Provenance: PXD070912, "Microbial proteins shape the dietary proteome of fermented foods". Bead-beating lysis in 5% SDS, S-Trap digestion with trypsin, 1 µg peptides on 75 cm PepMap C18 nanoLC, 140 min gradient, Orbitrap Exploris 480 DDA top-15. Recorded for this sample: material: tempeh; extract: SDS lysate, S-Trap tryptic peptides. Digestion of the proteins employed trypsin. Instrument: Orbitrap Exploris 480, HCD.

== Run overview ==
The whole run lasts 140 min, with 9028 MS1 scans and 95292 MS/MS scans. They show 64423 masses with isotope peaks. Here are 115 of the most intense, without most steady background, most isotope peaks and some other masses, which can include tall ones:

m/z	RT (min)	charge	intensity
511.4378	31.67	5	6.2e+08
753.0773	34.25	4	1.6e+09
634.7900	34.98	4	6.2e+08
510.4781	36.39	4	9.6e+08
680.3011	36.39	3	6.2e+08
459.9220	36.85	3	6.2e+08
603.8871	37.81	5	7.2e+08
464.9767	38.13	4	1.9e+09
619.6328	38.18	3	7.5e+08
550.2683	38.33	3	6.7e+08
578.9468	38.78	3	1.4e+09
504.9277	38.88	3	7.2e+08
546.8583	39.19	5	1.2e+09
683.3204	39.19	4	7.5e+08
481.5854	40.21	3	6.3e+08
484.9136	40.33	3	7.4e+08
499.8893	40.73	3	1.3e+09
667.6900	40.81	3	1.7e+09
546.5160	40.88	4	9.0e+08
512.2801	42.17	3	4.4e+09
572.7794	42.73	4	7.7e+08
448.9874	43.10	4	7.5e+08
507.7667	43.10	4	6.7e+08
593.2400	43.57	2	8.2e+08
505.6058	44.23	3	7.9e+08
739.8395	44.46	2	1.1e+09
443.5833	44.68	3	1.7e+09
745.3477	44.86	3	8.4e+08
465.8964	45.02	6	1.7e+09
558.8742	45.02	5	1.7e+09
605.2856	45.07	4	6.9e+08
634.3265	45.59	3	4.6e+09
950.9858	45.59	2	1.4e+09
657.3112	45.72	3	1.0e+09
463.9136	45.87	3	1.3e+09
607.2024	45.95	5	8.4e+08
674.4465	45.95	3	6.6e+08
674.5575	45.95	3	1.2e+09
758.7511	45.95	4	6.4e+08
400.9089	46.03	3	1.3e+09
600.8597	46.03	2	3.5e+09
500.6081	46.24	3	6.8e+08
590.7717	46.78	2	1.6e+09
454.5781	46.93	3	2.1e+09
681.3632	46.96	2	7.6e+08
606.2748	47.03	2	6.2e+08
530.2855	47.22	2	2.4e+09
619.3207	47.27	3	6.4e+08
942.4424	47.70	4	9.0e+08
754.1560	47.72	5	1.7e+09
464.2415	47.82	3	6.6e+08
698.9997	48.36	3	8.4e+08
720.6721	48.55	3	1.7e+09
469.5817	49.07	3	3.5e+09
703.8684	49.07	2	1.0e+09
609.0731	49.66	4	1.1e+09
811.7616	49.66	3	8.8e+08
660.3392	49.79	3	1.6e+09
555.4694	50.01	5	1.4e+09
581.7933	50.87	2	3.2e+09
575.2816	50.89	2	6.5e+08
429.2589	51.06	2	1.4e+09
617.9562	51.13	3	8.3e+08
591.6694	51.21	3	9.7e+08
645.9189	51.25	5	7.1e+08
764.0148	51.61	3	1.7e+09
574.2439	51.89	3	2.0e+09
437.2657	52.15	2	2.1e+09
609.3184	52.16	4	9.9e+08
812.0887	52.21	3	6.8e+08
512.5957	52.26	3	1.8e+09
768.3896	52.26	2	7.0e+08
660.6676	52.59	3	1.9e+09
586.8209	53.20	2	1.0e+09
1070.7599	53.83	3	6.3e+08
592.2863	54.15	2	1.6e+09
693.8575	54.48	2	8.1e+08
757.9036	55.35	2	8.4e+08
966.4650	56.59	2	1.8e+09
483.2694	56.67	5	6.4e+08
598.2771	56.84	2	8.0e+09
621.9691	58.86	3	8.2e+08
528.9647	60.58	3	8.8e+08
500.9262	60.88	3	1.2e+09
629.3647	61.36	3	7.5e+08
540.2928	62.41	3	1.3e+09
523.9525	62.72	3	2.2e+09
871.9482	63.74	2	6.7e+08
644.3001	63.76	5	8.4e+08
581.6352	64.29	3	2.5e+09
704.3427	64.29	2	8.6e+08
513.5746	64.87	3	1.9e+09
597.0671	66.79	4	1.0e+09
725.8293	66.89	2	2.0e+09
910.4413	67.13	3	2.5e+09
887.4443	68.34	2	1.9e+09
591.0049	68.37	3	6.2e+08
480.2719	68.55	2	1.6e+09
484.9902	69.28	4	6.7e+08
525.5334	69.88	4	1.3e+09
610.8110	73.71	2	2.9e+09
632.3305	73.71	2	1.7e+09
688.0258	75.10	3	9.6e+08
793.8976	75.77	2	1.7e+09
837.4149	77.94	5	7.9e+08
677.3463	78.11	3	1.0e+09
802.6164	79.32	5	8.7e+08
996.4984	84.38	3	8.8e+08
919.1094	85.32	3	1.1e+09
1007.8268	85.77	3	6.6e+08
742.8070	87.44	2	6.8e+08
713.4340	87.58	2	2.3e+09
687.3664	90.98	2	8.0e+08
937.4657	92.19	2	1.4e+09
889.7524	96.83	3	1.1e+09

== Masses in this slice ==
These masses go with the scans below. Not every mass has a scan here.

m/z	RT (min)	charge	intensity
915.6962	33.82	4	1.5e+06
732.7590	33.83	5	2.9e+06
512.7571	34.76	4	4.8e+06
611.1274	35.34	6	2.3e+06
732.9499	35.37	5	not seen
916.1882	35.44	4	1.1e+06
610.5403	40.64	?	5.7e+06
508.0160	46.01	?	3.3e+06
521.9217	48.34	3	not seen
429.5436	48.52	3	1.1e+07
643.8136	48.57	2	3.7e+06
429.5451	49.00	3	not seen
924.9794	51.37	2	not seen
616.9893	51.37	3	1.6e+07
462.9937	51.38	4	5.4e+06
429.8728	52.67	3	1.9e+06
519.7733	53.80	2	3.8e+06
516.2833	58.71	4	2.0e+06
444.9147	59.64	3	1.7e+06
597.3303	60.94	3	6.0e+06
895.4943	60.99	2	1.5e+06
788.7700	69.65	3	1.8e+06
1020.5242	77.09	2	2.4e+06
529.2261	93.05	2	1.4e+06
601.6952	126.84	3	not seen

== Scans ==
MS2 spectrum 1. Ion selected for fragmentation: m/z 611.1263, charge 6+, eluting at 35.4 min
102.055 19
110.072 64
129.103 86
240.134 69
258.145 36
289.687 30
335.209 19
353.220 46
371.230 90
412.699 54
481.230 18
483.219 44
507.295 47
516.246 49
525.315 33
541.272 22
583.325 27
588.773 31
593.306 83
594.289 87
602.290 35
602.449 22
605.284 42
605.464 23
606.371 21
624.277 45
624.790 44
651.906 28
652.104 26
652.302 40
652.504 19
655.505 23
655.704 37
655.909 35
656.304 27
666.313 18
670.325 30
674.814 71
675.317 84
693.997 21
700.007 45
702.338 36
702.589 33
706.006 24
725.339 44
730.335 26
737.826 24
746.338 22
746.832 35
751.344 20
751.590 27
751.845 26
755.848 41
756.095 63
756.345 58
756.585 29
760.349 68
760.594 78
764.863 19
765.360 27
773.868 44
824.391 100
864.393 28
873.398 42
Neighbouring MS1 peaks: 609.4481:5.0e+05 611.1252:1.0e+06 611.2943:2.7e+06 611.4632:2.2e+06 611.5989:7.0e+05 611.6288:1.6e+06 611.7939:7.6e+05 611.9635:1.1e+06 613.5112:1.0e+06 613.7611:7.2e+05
Assigned peaks: 541.27 [y4], 656.30 [y5 +D], 824.39 [y7 +PA], 412.70 [y7^2], 481.23 [y8^2 +H], 588.77 [y10^2 +TN], 674.81 [y12^2 +TA], 725.34 [y13^2 +T], 773.87 [y14^2 +P], 516.25 [y14^3], 258.15 [b2 +EK], 371.23 [b3 +L], 706.01 [b21^3], 129.10 [y1-H2O], 764.86 [y14-H2O^2], 765.36 [y14-NH3^2], 240.13 [b2-H2O], 353.22 [b3-H2O], 507.30 [b5-H2O], 102.06 [a1], 110.07 [immonium H], 675.32 [y12^2 iso1]
Best candidate: EKLPGVGGGNN(deam)N(deam)KEHAHTTTAPTTATNHPADQHEK
Match confidence: 25%
Competing matches: EKLPGVGGGN(deam)N(deam)NKEHAHTTTAPTTATNHPADQHEK (prob. 25%); EKLPGVGGGN(deam)NN(deam)KEHAHTTTAPTTATNHPADQHEK (prob. 20%); EKLPGVGGGNN(deam)NKEHAHTTTAPTTATNHPADQHEK via the M+1 peak (prob. 5%); anything else (prob. 25%)

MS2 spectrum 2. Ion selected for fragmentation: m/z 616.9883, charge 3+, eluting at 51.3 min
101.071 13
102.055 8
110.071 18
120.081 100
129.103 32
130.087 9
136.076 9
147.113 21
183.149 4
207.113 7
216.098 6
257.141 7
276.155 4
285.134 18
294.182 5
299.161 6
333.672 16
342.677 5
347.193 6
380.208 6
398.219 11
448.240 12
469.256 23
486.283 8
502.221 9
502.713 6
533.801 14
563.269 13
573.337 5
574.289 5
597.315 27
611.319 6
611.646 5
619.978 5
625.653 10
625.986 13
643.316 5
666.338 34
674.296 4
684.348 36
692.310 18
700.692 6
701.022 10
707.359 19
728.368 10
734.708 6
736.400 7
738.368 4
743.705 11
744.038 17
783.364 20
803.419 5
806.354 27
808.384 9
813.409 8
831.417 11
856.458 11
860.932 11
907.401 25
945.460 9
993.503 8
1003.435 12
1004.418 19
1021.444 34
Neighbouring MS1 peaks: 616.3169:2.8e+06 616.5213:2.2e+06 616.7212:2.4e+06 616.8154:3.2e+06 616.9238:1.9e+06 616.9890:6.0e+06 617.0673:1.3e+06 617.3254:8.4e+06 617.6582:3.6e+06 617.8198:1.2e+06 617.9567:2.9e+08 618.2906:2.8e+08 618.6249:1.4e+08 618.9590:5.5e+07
Assigned peaks: 147.11 [y1 +K], 294.18 [y2 +F], 728.37 [y6], 856.46 [y7 +K], 533.80 [y9^2 +PI], 860.93 [y15^2], 574.29 [y15^3], 783.36 [b7], 993.50 [b9 +PI], 129.10 [y1-H2O], 130.09 [y1-NH3], 611.32 [p-NH3^3], 101.07 [immonium Q], 102.06 [immonium E], 120.08 [immonium F], 136.08 [immonium Y]
Best candidate: KPQGEQDPIKYGDVFK
Match confidence: 90%
Further peaks fit a co-eluting peptide: HFLAQSFNTNEDTAEK (3+), giving 276.16 [y2], 285.13 [b2], 347.19 [y3], 398.22 [b3], 448.24 [y4], 469.26 [b4], 563.27 [y5], 597.32 [b5], 684.35 [b6], 692.31 [y6], 806.35 [y7], 831.42 [b7], 907.40 [y8], 945.46 [b8], 1021.44 [y9]

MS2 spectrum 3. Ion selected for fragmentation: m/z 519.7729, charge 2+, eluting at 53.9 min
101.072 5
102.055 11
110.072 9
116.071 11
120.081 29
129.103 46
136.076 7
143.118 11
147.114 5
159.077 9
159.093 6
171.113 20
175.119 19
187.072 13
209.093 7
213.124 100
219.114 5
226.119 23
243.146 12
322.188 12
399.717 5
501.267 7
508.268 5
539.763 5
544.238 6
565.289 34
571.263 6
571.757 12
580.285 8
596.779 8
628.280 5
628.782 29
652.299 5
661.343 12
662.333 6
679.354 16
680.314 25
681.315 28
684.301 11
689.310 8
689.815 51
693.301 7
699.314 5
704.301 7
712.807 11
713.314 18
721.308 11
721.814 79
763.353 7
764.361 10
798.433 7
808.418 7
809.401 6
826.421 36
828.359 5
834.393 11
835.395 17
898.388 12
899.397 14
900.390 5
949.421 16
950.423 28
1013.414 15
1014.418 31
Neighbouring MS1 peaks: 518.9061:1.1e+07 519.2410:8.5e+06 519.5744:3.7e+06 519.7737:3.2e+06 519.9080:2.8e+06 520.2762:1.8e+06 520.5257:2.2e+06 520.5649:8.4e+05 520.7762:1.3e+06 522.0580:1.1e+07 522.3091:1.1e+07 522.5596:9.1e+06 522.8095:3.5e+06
Assigned peaks: 116.07 [y1 +P], 213.12 [y2 +P], 580.29 [b5], 679.35 [b6 +V], 826.42 [b7 +F], 661.34 [b6-H2O], 808.42 [b7-H2O], 809.40 [b7-NH3], 101.07 [immonium Q], 110.07 [immonium H], 120.08 [immonium F]
Best candidate: INQHSVFPP
Match confidence: 98%

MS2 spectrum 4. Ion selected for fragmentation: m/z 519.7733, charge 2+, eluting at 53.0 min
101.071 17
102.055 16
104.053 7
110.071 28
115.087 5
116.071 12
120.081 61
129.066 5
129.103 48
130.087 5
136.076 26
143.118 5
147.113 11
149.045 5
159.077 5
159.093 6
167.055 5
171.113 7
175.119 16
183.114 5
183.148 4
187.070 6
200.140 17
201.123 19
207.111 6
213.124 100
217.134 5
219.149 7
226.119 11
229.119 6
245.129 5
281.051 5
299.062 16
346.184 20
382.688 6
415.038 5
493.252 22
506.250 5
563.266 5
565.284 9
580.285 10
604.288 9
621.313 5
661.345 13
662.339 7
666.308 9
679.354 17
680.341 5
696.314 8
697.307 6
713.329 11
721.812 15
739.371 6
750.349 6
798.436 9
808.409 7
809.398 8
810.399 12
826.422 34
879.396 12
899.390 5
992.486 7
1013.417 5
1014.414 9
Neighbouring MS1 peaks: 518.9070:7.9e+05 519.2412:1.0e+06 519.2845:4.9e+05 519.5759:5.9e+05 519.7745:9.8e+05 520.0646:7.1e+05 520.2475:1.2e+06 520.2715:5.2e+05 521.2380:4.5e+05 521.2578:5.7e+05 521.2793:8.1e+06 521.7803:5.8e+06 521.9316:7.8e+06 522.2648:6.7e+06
Same precursor as scan 3. Shared peaks include that scan's b5, b6, b7, y1 and y2.
Assigned peaks: 116.07 [y1 +P], 213.12 [y2 +P], 493.25 [b4], 580.29 [b5 +S], 679.35 [b6 +V], 826.42 [b7 +F], 661.35 [b6-H2O], 808.41 [b7-H2O], 809.40 [b7-NH3], 200.14 [a2], 217.13 [internal FP-CO], 245.13 [internal FP], 101.07 [immonium Q], 110.07 [immonium H], 120.08 [immonium F]
Best candidate: INQHSVFPP
Match confidence: 99%

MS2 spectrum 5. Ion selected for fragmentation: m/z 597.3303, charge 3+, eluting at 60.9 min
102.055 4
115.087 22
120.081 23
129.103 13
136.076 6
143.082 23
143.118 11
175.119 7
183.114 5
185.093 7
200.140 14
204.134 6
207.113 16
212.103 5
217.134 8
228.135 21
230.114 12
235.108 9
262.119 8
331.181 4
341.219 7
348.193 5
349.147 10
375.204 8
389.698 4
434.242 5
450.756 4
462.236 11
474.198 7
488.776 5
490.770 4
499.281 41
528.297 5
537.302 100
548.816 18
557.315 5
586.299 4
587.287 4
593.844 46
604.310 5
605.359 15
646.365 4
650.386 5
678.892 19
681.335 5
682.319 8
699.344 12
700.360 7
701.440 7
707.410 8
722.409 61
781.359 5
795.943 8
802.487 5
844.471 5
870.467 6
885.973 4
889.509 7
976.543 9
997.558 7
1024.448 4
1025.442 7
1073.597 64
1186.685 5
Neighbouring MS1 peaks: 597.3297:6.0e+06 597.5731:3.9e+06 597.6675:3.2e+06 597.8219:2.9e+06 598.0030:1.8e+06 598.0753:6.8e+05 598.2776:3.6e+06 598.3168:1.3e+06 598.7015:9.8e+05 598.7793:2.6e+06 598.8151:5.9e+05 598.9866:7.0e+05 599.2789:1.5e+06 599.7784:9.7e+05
Assigned peaks: 204.13 [y2 +GK], 701.44 [y8], 802.49 [y9 +T], 889.51 [y10 +S], 976.54 [y11 +S], 488.78 [y11^2], 1073.60 [y12 +P], 537.30 [y12^2], 1186.69 [y13 +I], 593.84 [y13^2], 650.39 [y14^2 +I], 707.41 [y15^2 +N], 143.08 [b2 +AA], 230.11 [b3 +S], 604.31 [b6 +FNI], 129.10 [y1-H2O], 528.30 [y12-H2O^2], 212.10 [b3-H2O], 474.20 [b5-NH3], 586.30 [b6-H2O], 587.29 [b6-NH3], 700.36 [b7-NH3], 115.09 [a2], 185.09 [internal PS], 200.14 [internal AK], 207.11 [internal SF-CO], 228.14 [internal NI], 235.11 [internal SF], 262.12 [internal FN], 341.22 [internal NII], 375.20 [internal FNI], 462.24 [internal SFNI], 120.08 [immonium F]
Best candidate: AASFNIIPSSTGAAKAVGK
Match confidence: 99%

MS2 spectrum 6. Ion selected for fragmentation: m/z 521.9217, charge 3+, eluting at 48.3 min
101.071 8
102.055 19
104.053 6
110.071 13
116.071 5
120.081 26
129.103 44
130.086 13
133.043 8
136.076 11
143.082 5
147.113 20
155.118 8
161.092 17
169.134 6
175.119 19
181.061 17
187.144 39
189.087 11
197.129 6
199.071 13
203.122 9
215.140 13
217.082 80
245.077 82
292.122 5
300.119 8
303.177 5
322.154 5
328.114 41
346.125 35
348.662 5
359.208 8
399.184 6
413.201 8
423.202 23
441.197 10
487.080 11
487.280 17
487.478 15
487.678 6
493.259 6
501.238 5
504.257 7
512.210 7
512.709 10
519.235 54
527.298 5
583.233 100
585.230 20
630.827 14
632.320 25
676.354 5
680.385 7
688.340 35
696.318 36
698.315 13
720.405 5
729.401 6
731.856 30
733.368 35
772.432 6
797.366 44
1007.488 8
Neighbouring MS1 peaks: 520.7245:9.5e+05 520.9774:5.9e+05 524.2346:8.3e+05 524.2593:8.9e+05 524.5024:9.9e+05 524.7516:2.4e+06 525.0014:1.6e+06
Assigned peaks: 147.11 [y1 +K], 676.35 [y6], 630.83 [y11^2], 688.34 [y12^2 +D], 731.86 [y13^2 +S], 189.09 [b2 +TS], 129.10 [y1-H2O], 130.09 [y1-NH3], 161.09 [a2], 102.06 [immonium E]
Best candidate: TSDAEREVAELSEK
Match confidence: 90%

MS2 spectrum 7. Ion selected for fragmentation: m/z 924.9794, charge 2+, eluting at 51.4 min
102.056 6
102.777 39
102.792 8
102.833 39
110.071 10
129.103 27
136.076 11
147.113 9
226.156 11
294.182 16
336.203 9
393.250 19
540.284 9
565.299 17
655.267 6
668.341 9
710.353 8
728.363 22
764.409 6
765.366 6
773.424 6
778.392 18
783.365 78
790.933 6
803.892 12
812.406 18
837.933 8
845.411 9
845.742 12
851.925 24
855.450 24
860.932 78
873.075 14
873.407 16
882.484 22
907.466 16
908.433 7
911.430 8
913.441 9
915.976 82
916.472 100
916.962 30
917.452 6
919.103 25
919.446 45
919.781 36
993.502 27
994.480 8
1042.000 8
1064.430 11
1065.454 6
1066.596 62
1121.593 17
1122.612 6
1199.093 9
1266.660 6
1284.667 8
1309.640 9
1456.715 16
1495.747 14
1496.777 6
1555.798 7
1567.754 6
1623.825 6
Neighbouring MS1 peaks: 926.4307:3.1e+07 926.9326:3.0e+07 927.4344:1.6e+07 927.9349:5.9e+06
Same neutral mass as scan 2, at another charge and at about the same time. Shared peaks include scan 2's b7, b9, y1, y2, y6 and y15^2.
Assigned peaks: 147.11 [y1 +K], 294.18 [y2 +F], 393.25 [y3 +V], 565.30 [y5 +GD], 728.36 [y6 +Y], 1066.60 [y9 +PIK], 1495.75 [y13], 812.41 [y14^2 +Q], 860.93 [y15^2 +P], 226.16 [b2 +KP], 540.28 [b5 +QGE], 668.34 [b6 +Q], 783.37 [b7 +D], 993.50 [b9 +PI], 1121.59 [b10 +K], 1284.67 [b11 +Y], 1456.72 [b13 +GD], 778.39 [b14^2 +V], 851.93 [b15^2 +F], 129.10 [y1-H2O], 710.35 [y6-H2O], 803.89 [y14-NH3^2], 336.20 [b3-H2O], 1266.66 [b11-H2O], 915.98 [p-H2O^2], 916.47 [p-NH3^2], 655.27 [internal PQGEQD], 102.06 [immonium E], 136.08 [immonium Y]
Best candidate: KPQGEQDPIKYGDVFK
Match confidence: 99%

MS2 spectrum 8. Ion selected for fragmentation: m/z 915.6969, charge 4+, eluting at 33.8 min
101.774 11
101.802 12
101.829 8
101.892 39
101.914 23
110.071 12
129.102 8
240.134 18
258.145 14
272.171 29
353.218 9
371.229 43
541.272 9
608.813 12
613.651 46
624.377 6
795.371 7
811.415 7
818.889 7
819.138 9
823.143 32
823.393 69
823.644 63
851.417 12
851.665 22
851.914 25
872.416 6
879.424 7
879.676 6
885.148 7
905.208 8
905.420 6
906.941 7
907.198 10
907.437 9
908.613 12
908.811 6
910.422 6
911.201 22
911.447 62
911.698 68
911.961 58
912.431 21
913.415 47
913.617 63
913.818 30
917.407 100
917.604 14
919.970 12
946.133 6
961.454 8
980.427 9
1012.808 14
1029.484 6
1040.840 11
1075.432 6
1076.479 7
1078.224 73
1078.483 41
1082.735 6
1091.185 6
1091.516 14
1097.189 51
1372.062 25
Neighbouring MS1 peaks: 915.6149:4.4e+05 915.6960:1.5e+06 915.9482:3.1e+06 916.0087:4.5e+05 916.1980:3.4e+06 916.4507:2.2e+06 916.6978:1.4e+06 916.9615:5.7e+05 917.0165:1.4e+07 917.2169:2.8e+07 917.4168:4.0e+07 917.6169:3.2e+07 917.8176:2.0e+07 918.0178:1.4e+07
Assigned peaks: 541.27 [y4], 961.45 [y8], 910.42 [y17^2], 1029.48 [y19^2 +HT], 1012.81 [y29^3], 1097.19 [y32^3 +PGV], 823.14 [y32^4], 851.42 [y33^4 +L], 258.15 [b2 +EK], 371.23 [b3 +L], 624.38 [b6 +PGV], 946.13 [b28^3], 129.10 [y1-H2O], 240.13 [b2-H2O], 353.22 [b3-H2O], 911.96 [b18-H2O^2], 912.43 [b18-NH3^2], 911.20 [p-H2O^4], 911.45 [p-NH3^4], 110.07 [immonium H], 823.39 [y32^4 iso1], 823.64 [y32^4 iso2], 851.67 [y33^4 iso1], 851.91 [y33^4 iso2], 911.70 [p-NH3^4 iso1]
Best candidate: EKLPGVGGGNNNKEHAHTTTAPTTATNHPADQHEK
Match confidence: 60%
Competing matches: anything else (prob. 40%)

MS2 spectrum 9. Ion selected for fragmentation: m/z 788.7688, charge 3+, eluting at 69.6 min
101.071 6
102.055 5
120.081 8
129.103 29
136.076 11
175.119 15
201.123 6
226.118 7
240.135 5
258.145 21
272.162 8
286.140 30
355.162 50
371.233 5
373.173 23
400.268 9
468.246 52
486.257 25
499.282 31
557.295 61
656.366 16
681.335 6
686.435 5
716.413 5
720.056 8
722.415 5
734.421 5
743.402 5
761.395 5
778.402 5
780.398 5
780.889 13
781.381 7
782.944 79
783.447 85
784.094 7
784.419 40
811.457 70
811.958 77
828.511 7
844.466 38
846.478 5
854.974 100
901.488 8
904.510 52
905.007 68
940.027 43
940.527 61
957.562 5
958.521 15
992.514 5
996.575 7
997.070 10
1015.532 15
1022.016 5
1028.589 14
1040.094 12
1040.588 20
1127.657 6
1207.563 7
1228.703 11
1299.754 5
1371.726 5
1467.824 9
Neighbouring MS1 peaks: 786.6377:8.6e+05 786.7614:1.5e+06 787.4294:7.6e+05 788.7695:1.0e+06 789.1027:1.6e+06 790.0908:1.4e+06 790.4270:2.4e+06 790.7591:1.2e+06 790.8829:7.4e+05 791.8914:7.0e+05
Assigned peaks: 175.12 [y1 +R], 400.27 [y3 +PK], 686.44 [y6 +GTK], 828.51 [y8 +AA], 957.56 [y9 +E], 1028.59 [y10 +A], 1127.66 [y11 +V], 1228.70 [y12 +T], 1299.75 [y13 +A], 1467.82 [y15 +PA], 734.42 [y15^2], 782.94 [y16^2 +P], 811.46 [y17^2 +G], 854.97 [y18^2 +S], 904.51 [y19^2 +V], 940.03 [y20^2 +A], 996.58 [y21^2 +L], 1040.09 [y22^2 +S], 286.14 [b3 +(ac)-SGV], 373.17 [b4 +S], 486.26 [b5 +L], 557.30 [b6 +A], 656.37 [b7 +V], 743.40 [b8 +S], 940.53 [y9-NH3], 355.16 [b4-H2O], 468.25 [b5-H2O], 102.06 [a1], 258.15 [a3], 201.12 [internal SL], 240.14 [internal PAA], 272.16 [internal SLA], 371.23 [internal VSLA], 783.45 [y16^2 iso1], 811.96 [y17^2 iso1], 905.01 [y19^2 iso1], 997.07 [y21^2 iso1], 1040.59 [y22^2 iso1]
Best candidate: (ac)-SGVSLAVSGPPAATVAEAAGTKPKR
Match confidence: 99%

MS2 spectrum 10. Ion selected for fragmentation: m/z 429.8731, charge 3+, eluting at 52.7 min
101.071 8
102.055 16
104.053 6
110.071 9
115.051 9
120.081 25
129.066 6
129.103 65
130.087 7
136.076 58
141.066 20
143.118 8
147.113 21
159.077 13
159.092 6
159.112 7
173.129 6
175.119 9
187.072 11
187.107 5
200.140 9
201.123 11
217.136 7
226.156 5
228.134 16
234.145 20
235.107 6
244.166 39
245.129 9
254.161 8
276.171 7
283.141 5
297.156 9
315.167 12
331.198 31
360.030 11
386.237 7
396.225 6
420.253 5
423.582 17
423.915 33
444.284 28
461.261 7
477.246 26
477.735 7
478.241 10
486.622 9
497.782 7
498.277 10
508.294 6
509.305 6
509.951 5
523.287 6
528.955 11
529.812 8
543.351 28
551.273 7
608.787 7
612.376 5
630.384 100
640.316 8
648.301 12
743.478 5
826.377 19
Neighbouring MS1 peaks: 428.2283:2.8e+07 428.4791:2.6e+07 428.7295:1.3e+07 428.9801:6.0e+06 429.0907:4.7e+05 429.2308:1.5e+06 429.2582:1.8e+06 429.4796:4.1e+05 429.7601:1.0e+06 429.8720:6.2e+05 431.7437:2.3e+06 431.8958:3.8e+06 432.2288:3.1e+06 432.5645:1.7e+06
Assigned peaks: 147.11 [y1 +K], 234.15 [y2 +S], 477.25 [y4 +GW], 640.32 [y5 +Y], 826.38 [y7 +N(deam)A], 477.74 [y8^2 +K], 551.27 [y9^2 +F], 608.79 [y10^2 +D], 187.07 [b2 +AD], 648.30 [b6], 129.10 [y1-H2O], 130.09 [y1-NH3], 159.08 [a2], 315.17 [internal KN(deam)A], 120.08 [immonium F], 136.08 [immonium Y], 159.09 [immonium W]
Best candidate: ADFKN(deam)AYGWSK
Match confidence: 98%

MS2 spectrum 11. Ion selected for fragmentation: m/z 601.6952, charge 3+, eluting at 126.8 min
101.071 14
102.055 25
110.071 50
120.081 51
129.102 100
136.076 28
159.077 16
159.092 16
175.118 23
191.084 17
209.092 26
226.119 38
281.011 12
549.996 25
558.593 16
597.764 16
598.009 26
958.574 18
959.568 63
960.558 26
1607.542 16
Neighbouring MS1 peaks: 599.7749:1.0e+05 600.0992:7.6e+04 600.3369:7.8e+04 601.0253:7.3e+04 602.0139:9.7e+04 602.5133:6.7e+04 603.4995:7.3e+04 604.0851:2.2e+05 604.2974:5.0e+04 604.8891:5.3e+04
Assigned peaks: nothing assigned
Best candidate: no peptide assigned

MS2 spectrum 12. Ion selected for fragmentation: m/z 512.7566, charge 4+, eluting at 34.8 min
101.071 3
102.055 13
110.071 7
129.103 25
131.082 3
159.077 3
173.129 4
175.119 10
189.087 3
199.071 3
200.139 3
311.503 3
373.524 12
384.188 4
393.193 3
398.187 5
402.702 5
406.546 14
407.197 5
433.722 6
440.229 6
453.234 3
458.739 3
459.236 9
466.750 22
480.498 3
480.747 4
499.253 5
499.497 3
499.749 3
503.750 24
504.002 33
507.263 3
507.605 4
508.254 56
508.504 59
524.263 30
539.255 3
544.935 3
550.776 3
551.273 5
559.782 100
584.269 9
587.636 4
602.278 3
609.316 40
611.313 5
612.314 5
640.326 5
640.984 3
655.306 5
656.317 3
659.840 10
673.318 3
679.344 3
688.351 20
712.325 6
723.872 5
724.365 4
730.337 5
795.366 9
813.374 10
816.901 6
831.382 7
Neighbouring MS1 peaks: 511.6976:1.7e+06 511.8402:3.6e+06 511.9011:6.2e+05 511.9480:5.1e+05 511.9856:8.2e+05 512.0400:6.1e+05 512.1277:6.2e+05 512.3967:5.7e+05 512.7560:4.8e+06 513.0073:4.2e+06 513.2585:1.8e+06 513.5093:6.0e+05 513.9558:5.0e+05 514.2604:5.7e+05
Assigned peaks: 175.12 [y1 +R], 402.70 [y7^2], 466.75 [y8^2 +K], 311.50 [y8^3], 524.26 [y9^2 +D], 559.78 [y10^2 +A], 373.52 [y10^3], 609.32 [y11^2 +V], 406.55 [y11^3], 659.84 [y12^2 +T], 440.23 [y12^3], 688.35 [y13^2 +G], 459.24 [y13^3], 723.87 [y14^2 +A], 816.90 [y16^2 +DA], 544.94 [y16^3], 587.64 [y17^3 +K], 611.31 [y18^3 +A], 458.74 [y18^4], 640.33 [y19^3 +S], 480.50 [y19^4], 602.28 [b6], 673.32 [b7 +A], 730.34 [b8 +G], 831.38 [b9 +T], 550.78 [y10-H2O^2], 551.27 [y10-NH3^2], 679.34 [y13-H2O^2], 199.07 [b2-H2O], 584.27 [b6-H2O], 655.31 [b7-H2O], 712.33 [b8-H2O], 813.37 [b9-H2O], 102.06 [a1], 189.09 [a2], 508.25 [p-H2O^4], 508.50 [p-NH3^4], 131.08 [internal SA-CO], 159.08 [internal SA], 200.14 [internal AK], 480.75 [y19^4 iso1]
Best candidate: ESAKDAAGTVADKSREGAER
Match confidence: 99%

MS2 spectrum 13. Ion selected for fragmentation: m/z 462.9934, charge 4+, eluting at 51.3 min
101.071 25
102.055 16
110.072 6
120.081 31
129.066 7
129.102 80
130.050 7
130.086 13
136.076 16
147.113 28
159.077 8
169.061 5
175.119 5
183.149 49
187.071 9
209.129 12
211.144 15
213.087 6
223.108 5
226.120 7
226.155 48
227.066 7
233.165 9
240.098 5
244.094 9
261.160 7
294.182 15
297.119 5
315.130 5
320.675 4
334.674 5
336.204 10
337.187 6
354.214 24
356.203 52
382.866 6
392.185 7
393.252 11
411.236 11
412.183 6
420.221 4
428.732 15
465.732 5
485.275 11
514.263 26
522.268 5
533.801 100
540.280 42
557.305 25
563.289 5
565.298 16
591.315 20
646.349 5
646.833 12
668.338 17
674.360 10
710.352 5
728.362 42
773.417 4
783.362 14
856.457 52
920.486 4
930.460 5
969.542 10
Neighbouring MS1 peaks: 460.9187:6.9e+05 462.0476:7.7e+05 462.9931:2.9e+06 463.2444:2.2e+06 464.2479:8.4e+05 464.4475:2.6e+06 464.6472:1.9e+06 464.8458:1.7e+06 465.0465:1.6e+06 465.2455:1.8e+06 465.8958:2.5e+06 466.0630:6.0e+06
Same neutral mass as scan 7, in a different charge state and at about the same time. Shared peaks include scan 7's b5, b6, b7, y1, y2, y3, y5 and y6.
Assigned peaks: 147.11 [y1 +K], 294.18 [y2 +F], 393.25 [y3 +V], 565.30 [y5 +GD], 728.36 [y6 +Y], 856.46 [y7 +K], 428.73 [y7^2], 969.54 [y8 +I], 485.28 [y8^2], 533.80 [y9^2 +P], 356.20 [y9^3], 591.32 [y10^2 +D], 226.16 [b2 +KP], 354.21 [b3 +Q], 411.24 [b4 +G], 540.28 [b5 +E], 668.34 [b6 +Q], 334.67 [b6^2], 783.36 [b7 +D], 392.19 [b7^2], 129.10 [y1-H2O], 130.09 [y1-NH3], 710.35 [y6-H2O], 420.22 [y7-NH3^2], 646.83 [y11-NH3^2], 209.13 [b2-NH3], 336.20 [b3-H2O], 337.19 [b3-NH3], 522.27 [b5-H2O], 159.08 [internal GE-CO], 169.06 [internal GE-H2O], 183.15 [internal PI-CO], 187.07 [internal GE], 211.14 [internal PI], 213.09 [internal DP], 226.12 [internal PQ], 244.09 [internal QD], 297.12 [internal QGE-H2O], 315.13 [internal QGE], 412.18 [internal PQGE], 101.07 [immonium Q], 102.06 [immonium E], 120.08 [immonium F], 136.08 [immonium Y]
Best candidate: KPQGEQDPIKYGDVFK
Match confidence: 98%

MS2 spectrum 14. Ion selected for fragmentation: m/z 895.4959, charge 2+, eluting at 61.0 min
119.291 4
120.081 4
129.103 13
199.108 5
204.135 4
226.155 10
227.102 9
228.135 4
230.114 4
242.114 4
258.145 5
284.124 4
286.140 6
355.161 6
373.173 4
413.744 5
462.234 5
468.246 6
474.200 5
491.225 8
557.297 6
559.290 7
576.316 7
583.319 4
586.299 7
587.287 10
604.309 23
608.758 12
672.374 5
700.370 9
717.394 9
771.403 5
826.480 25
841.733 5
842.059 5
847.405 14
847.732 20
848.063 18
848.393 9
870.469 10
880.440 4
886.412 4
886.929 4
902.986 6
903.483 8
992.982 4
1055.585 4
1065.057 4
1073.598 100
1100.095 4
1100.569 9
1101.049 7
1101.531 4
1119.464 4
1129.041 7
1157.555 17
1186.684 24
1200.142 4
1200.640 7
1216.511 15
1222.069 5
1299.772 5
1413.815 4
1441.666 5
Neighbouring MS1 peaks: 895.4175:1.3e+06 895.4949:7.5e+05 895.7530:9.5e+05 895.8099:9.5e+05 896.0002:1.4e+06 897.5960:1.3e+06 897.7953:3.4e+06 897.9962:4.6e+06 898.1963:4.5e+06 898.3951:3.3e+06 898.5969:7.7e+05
Same neutral mass as scan 5, at another charge and at about the same time. Recurring here: that scan's b3, b6, y2, y12 and y13.
Assigned peaks: 204.14 [y2 +GK], 1073.60 [y12], 1186.68 [y13 +I], 1299.77 [y14 +I], 1413.82 [y15 +N], 230.11 [b3 +AAS], 491.23 [b5 +FN], 604.31 [b6 +I], 717.39 [b7 +I], 129.10 [y1-H2O], 1055.59 [y12-H2O], 474.20 [b5-NH3], 586.30 [b6-H2O], 587.29 [b6-NH3], 700.37 [b7-NH3], 576.32 [a6], 228.14 [internal AVG], 373.17 [internal PSST], 462.23 [internal SFNI], 120.08 [immonium F]
Best candidate: AASFNIIPSSTGAAKAVGK
Match confidence: 90%
Further peaks fit a co-eluting peptide: SGPEGGNTTLLSEPKPPPC(cam)RDLDSC(cam) (3+), giving 242.11 [b3], 1119.46 [y9], 1216.51 [y10], 1441.67 [y12]

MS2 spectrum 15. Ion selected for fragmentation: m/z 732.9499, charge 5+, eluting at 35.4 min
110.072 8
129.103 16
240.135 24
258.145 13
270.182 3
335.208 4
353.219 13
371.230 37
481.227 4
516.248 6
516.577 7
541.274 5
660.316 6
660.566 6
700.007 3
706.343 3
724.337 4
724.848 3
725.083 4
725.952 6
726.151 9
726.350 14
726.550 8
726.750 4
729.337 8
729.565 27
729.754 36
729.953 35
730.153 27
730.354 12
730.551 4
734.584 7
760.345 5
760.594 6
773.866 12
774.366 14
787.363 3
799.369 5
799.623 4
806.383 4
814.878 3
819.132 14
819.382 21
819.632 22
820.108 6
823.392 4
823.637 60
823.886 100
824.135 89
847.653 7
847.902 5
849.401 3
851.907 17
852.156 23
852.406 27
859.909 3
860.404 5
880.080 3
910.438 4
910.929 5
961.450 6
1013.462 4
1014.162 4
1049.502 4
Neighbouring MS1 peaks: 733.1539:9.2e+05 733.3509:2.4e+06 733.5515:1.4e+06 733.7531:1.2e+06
Assigned peaks: 541.27 [y4], 961.45 [y8], 481.23 [y8^2], 773.87 [y14^2], 516.25 [y14^3], 859.91 [y16^2 +TA], 910.44 [y17^2 +T], 880.08 [y24^3], 258.15 [b2 +EK], 371.23 [b3 +L], 129.10 [y1-H2O], 806.38 [y7-H2O], 240.14 [b2-H2O], 353.22 [b3-H2O], 1049.50 [b21-NH3^2], 110.07 [immonium H], 774.37 [y14^2 iso1], 860.40 [y16^2 iso1]
Best candidate: EKLPGVGGGNNN(deam)KEHAHTTTAPTTATNHPADQHEK
Match confidence: 10%
Competing matches: EKLPGVGGGN(deam)NNKEHAHTTTAPTTATNHPADQHEK (prob. 10%); EKLPGVGGGNN(deam)NKEHAHTTTAPTTATNHPADQHEK (prob. 10%); EKLPGVGGGNNNKEHAHTTTAPTTATN(deam)HPADQHEK (prob. 10%); anything else (prob. 60%)

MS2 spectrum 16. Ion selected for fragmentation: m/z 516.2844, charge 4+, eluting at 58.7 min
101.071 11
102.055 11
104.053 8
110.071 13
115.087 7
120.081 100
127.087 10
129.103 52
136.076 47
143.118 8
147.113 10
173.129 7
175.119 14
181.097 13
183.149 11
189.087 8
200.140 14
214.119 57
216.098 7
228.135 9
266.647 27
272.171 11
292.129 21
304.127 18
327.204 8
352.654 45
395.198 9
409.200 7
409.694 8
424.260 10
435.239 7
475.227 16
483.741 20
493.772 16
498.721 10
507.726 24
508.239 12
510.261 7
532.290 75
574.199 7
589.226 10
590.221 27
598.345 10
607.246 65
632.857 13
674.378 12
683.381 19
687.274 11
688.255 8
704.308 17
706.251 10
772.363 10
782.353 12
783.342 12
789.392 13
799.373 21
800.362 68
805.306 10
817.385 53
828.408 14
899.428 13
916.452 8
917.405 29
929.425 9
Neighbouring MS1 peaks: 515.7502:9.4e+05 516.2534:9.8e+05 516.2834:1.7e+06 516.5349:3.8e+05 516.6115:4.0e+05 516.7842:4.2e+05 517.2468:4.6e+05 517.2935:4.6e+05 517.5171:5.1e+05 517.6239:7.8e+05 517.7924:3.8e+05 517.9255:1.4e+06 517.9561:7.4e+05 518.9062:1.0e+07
Assigned peaks: 175.12 [y1 +R], 272.17 [y2 +P], 435.24 [y3 +Y], 532.29 [y4 +P], 266.65 [y4^2], 598.35 [b12^2], 632.86 [b13-H2O^2], 683.38 [b14-H2O^2], 189.09 [a2], 228.14 [internal LGG], 327.20 [internal VLGG], 424.26 [internal PVLGG], 102.06 [immonium E], 120.08 [immonium F], 136.08 [immonium Y]
Best candidate: SEKLARPVLGGSSTFPYPR
Match confidence: 90%

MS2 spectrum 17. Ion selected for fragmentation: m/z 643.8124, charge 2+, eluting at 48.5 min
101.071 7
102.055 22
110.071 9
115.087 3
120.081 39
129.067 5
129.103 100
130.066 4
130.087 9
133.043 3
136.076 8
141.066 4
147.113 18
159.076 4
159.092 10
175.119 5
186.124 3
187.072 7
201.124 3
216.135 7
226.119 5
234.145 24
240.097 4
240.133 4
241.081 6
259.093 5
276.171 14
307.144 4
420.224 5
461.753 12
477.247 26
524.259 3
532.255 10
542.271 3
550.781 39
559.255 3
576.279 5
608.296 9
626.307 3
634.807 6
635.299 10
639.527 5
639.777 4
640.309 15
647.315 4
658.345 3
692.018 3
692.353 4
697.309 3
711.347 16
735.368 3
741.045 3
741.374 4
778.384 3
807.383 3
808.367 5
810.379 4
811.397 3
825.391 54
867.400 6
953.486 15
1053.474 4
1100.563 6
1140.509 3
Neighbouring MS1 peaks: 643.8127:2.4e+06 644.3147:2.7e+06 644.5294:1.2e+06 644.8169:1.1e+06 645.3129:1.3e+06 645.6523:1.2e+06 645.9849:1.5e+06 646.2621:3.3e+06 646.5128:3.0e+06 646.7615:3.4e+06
Relative to scan 10, the neutral mass is about 0.99 Da lighter. Recurring here: scan 10's b2, y1, y2, y4 and y5. Shifted by that mass, divided by the ion's charge: scan 10's b6 to 647.32, y7 to 825.39, y9^2 to 550.78, y10^2 to 608.30.
Assigned peaks: 147.11 [y1 +K], 234.15 [y2 +S], 420.22 [y3 +W], 477.25 [y4 +G], 640.31 [y5 +Y], 711.35 [y6 +A], 825.39 [y7 +N], 953.49 [y8 +K], 1100.56 [y9 +F], 550.78 [y9^2], 608.30 [y10^2 +D], 187.07 [b2 +AD], 576.28 [b5 +FKN], 647.32 [b6 +A], 810.38 [b7 +Y], 867.40 [b8 +G], 1053.47 [b9 +W], 1140.51 [b10 +S], 129.10 [y1-H2O], 130.09 [y1-NH3], 216.14 [y2-H2O], 807.38 [y7-H2O], 808.37 [y7-NH3], 542.27 [y9-NH3^2], 559.26 [b5-NH3], 159.08 [a2], 634.81 [p-H2O^2], 635.30 [p-NH3^2], 276.17 [internal FK], 120.08 [immonium F], 136.08 [immonium Y], 159.09 [immonium W]
Best candidate: ADFKNAYGWSK
Match confidence: 99%

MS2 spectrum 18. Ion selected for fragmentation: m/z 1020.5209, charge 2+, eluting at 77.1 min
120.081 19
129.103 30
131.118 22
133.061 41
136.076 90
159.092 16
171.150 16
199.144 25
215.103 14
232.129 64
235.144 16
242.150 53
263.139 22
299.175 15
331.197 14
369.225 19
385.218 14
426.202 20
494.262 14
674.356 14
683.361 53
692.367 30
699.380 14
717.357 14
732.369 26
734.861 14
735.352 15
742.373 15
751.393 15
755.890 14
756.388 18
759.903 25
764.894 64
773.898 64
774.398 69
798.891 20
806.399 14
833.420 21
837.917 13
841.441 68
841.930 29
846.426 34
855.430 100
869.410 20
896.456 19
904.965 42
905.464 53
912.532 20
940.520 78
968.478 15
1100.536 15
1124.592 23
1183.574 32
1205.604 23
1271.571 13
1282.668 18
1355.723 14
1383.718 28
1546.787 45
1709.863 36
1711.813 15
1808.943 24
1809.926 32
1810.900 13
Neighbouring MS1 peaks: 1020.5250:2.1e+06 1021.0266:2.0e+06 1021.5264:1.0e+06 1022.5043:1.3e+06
Assigned peaks: 133.06 [y1 +N], 232.13 [y2 +V], 331.20 [y3 +V], 494.26 [y4 +Y], 1100.54 [y10], 242.15 [b2 +LQ], 940.52 [b9], 1282.67 [b13], 1383.72 [b14 +T], 692.37 [b14^2], 1546.79 [b15 +Y], 773.90 [b15^2], 1709.86 [b16 +Y], 855.43 [b16^2], 1808.94 [b17 +V], 904.97 [b17^2], 215.10 [y2-NH3], 683.36 [b14-H2O^2], 764.89 [b15-H2O^2], 846.43 [b16-H2O^2], 896.46 [b17-NH3^2], 912.53 [a9], 1355.72 [a14], 171.15 [internal VV-CO], 199.14 [internal VV], 235.14 [internal YV-CO], 263.14 [internal YV], 426.20 [internal YYV], 136.08 [immonium Y], 774.40 [b15^2 iso1], 905.46 [b17^2 iso1]
Best candidate: LQSGDALRVPSGTTYYVVN
Match confidence: 99%

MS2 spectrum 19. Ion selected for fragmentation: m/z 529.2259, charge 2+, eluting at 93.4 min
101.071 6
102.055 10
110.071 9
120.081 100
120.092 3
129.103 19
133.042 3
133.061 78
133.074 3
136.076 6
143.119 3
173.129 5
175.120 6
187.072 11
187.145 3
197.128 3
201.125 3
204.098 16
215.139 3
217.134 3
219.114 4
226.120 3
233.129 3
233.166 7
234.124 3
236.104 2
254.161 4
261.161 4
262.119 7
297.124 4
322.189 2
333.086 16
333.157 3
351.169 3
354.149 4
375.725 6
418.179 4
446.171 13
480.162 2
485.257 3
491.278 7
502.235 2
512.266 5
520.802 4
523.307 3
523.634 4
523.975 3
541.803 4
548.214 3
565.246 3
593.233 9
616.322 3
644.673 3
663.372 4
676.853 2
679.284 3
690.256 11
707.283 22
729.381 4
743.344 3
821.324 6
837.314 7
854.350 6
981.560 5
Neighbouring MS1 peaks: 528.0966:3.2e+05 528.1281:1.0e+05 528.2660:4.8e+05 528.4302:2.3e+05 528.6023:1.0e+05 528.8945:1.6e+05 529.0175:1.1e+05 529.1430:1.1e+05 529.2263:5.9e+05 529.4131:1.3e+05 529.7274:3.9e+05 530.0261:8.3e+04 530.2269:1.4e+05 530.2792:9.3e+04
Assigned peaks: 133.06 [y1 +N], 204.10 [y2 +A], 351.17 [y3 +F], 333.09 [b3 +C(cam)GD], 446.17 [b4 +L], 707.28 [b6 +FN], 854.35 [b7 +F], 187.07 [y2-NH3], 333.16 [y3-H2O], 690.26 [b6-NH3], 133.04 [a1], 679.28 [a6], 219.11 [internal FA], 233.17 [internal LF-CO], 234.12 [internal FN-CO], 261.16 [internal LF], 262.12 [internal FN], 120.08 [immonium F]
Best candidate: C(cam)GDLFNFAN
Match confidence: 99%

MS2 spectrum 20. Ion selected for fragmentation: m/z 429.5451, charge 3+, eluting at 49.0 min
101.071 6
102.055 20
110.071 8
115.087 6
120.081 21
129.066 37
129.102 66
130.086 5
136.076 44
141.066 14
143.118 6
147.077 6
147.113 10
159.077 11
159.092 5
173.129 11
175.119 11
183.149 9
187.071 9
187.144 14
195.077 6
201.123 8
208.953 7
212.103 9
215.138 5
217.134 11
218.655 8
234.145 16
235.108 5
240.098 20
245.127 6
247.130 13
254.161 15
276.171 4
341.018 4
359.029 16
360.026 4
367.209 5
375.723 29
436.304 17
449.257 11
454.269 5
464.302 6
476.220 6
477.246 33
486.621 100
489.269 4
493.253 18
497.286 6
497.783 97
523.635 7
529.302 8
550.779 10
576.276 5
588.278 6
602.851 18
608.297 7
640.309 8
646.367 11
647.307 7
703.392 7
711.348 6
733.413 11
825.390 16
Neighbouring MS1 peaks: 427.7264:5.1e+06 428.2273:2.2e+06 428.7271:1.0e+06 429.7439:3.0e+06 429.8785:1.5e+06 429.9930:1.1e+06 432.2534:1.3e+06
The same neutral mass as scan 17, in a different charge state and at about the same time. Recurring here: scan 17's y1, y2, y4, y5, y6, y7, y9^2 and y10^2.
Assigned peaks: 147.11 [y1 +K], 234.15 [y2 +S], 477.25 [y4 +GW], 640.31 [y5 +Y], 711.35 [y6 +A], 825.39 [y7 +N], 550.78 [y9^2 +FK], 608.30 [y10^2 +D], 187.07 [b2 +AD], 576.28 [b5 +FKN], 129.10 [y1-H2O], 130.09 [y1-NH3], 159.08 [a2], 120.08 [immonium F], 136.08 [immonium Y], 159.09 [immonium W]
Best candidate: ADFKNAYGWSK
Match confidence: 99%

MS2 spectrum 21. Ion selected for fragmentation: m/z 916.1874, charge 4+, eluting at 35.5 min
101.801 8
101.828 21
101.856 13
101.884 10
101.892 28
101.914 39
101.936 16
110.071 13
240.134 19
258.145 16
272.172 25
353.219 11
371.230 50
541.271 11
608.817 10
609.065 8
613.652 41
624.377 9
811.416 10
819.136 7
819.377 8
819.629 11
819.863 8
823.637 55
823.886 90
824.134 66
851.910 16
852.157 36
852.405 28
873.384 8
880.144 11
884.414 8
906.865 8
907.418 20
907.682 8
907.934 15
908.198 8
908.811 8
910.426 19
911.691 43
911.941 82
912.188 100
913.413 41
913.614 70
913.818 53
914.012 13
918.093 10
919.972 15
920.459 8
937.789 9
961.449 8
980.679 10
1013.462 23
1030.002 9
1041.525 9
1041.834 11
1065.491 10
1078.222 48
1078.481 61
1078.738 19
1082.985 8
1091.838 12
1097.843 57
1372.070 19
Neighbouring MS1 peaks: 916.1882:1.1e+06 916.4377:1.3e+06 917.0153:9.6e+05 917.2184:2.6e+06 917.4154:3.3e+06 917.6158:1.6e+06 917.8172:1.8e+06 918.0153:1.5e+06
Assigned peaks: 541.27 [y4], 961.45 [y8], 910.43 [y17^2], 1013.46 [y29^3], 1065.49 [y31^3 +GV], 1097.84 [y32^3 +P], 823.64 [y32^4], 258.15 [b2 +EK], 371.23 [b3 +L], 624.38 [b6 +PGV], 240.13 [b2-H2O], 353.22 [b3-H2O], 913.41 [b18-NH3^2], 911.69 [p-H2O^4], 911.94 [p-NH3^4], 110.07 [immonium H], 823.89 [y32^4 iso1], 824.13 [y32^4 iso2], 912.19 [p-NH3^4 iso1]
Best candidate: EKLPGVGGGNN(deam)N(deam)KEHAHTTTAPTTATNHPADQHEK
Match confidence: 15%
Competing matches: EKLPGVGGGN(deam)N(deam)NKEHAHTTTAPTTATNHPADQHEK (prob. 15%); EKLPGVGGGN(deam)NN(deam)KEHAHTTTAPTTATNHPADQHEK (prob. 10%); anything else (prob. 60%)

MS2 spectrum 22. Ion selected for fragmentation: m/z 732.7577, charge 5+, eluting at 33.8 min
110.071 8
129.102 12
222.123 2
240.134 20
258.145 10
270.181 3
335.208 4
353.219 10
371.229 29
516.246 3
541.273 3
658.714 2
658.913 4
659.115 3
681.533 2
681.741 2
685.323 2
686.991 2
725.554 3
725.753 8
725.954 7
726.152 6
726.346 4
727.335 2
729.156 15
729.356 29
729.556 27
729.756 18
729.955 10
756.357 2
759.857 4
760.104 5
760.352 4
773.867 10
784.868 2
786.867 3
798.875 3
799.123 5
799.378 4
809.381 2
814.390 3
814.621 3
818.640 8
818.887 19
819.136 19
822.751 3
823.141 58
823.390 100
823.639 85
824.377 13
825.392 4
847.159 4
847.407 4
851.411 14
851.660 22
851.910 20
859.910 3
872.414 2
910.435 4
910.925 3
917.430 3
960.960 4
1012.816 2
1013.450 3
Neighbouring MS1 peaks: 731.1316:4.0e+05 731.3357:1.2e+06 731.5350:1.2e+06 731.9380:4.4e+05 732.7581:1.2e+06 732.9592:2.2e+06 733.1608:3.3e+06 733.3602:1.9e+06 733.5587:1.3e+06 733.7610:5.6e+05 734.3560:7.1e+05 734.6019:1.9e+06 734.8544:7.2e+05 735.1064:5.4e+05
Assigned peaks: 541.27 [y4], 727.34 [y6 +AD], 773.87 [y14^2], 516.25 [y14^3], 809.38 [y15^2 +A], 859.91 [y16^2 +T], 910.44 [y17^2 +T], 960.96 [y18^2 +T], 658.71 [y32^5], 258.15 [b2 +EK], 371.23 [b3 +L], 129.10 [y1-H2O], 240.13 [b2-H2O], 353.22 [b3-H2O], 729.16 [p-H2O^5], 729.36 [p-NH3^5], 110.07 [immonium H], 658.91 [y32^5 iso1], 659.12 [y32^5 iso2], 729.56 [p-NH3^5 iso1], 729.76 [p-NH3^5 iso2], 729.96 [p-NH3^5 iso3]
Best candidate: EKLPGVGGGNNNKEHAHTTTAPTTATNHPADQHEK
Match confidence: 90%

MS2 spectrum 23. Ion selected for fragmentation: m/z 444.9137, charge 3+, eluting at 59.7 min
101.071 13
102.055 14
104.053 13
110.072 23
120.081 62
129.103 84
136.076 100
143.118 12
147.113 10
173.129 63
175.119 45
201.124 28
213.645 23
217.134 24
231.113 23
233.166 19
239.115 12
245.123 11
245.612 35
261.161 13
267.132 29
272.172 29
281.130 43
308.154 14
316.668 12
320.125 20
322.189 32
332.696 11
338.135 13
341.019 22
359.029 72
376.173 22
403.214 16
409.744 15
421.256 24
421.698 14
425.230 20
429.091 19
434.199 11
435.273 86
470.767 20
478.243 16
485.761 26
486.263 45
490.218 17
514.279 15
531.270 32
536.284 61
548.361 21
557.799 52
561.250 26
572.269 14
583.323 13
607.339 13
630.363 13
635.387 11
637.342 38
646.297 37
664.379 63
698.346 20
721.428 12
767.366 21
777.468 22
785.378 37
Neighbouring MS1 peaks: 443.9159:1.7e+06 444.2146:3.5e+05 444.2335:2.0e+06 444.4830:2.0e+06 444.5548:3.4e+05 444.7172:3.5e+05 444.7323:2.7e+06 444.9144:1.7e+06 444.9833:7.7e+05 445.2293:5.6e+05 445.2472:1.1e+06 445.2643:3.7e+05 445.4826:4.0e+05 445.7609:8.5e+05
Assigned peaks: 175.12 [y1 +R], 322.19 [y2 +F], 435.27 [y3 +I], 548.36 [y4 +I], 635.39 [y5 +S], 583.32 [b5], 698.35 [b6 +D], 785.38 [b7 +S], 767.37 [b7-H2O], 102.06 [immonium E], 120.08 [immonium F]
Best candidate: LRSPEDSIIFR
Match confidence: 99%

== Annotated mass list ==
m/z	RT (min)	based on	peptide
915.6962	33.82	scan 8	EKLPGVGGGNNNKEHAHTTTAPTTATNHPADQHEK (uncertain)
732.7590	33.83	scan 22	EKLPGVGGGNNNKEHAHTTTAPTTATNHPADQHEK
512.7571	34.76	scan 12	ESAKDAAGTVADKSREGAER
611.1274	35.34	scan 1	EKLPGVGGGNN(deam)N(deam)KEHAHTTTAPTTATNHPADQHEK (only a guess)
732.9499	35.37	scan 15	EKLPGVGGGNNN(deam)KEHAHTTTAPTTATNHPADQHEK (only a guess)
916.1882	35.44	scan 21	EKLPGVGGGNN(deam)N(deam)KEHAHTTTAPTTATNHPADQHEK (only a guess)
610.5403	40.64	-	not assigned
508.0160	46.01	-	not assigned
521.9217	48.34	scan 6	TSDAEREVAELSEK
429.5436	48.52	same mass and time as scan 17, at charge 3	ADFKNAYGWSK
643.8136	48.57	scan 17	ADFKNAYGWSK
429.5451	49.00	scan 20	ADFKNAYGWSK
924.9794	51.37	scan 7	KPQGEQDPIKYGDVFK
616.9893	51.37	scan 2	KPQGEQDPIKYGDVFK
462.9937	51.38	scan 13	KPQGEQDPIKYGDVFK
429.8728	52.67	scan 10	ADFKN(deam)AYGWSK
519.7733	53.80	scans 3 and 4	INQHSVFPP
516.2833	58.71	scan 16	SEKLARPVLGGSSTFPYPR
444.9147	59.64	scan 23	LRSPEDSIIFR
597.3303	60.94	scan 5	AASFNIIPSSTGAAKAVGK
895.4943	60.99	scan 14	AASFNIIPSSTGAAKAVGK
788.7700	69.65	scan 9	(ac)-SGVSLAVSGPPAATVAEAAGTKPKR
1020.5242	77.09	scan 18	LQSGDALRVPSGTTYYVVN
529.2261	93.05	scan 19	C(cam)GDLFNFAN
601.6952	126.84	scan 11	not assigned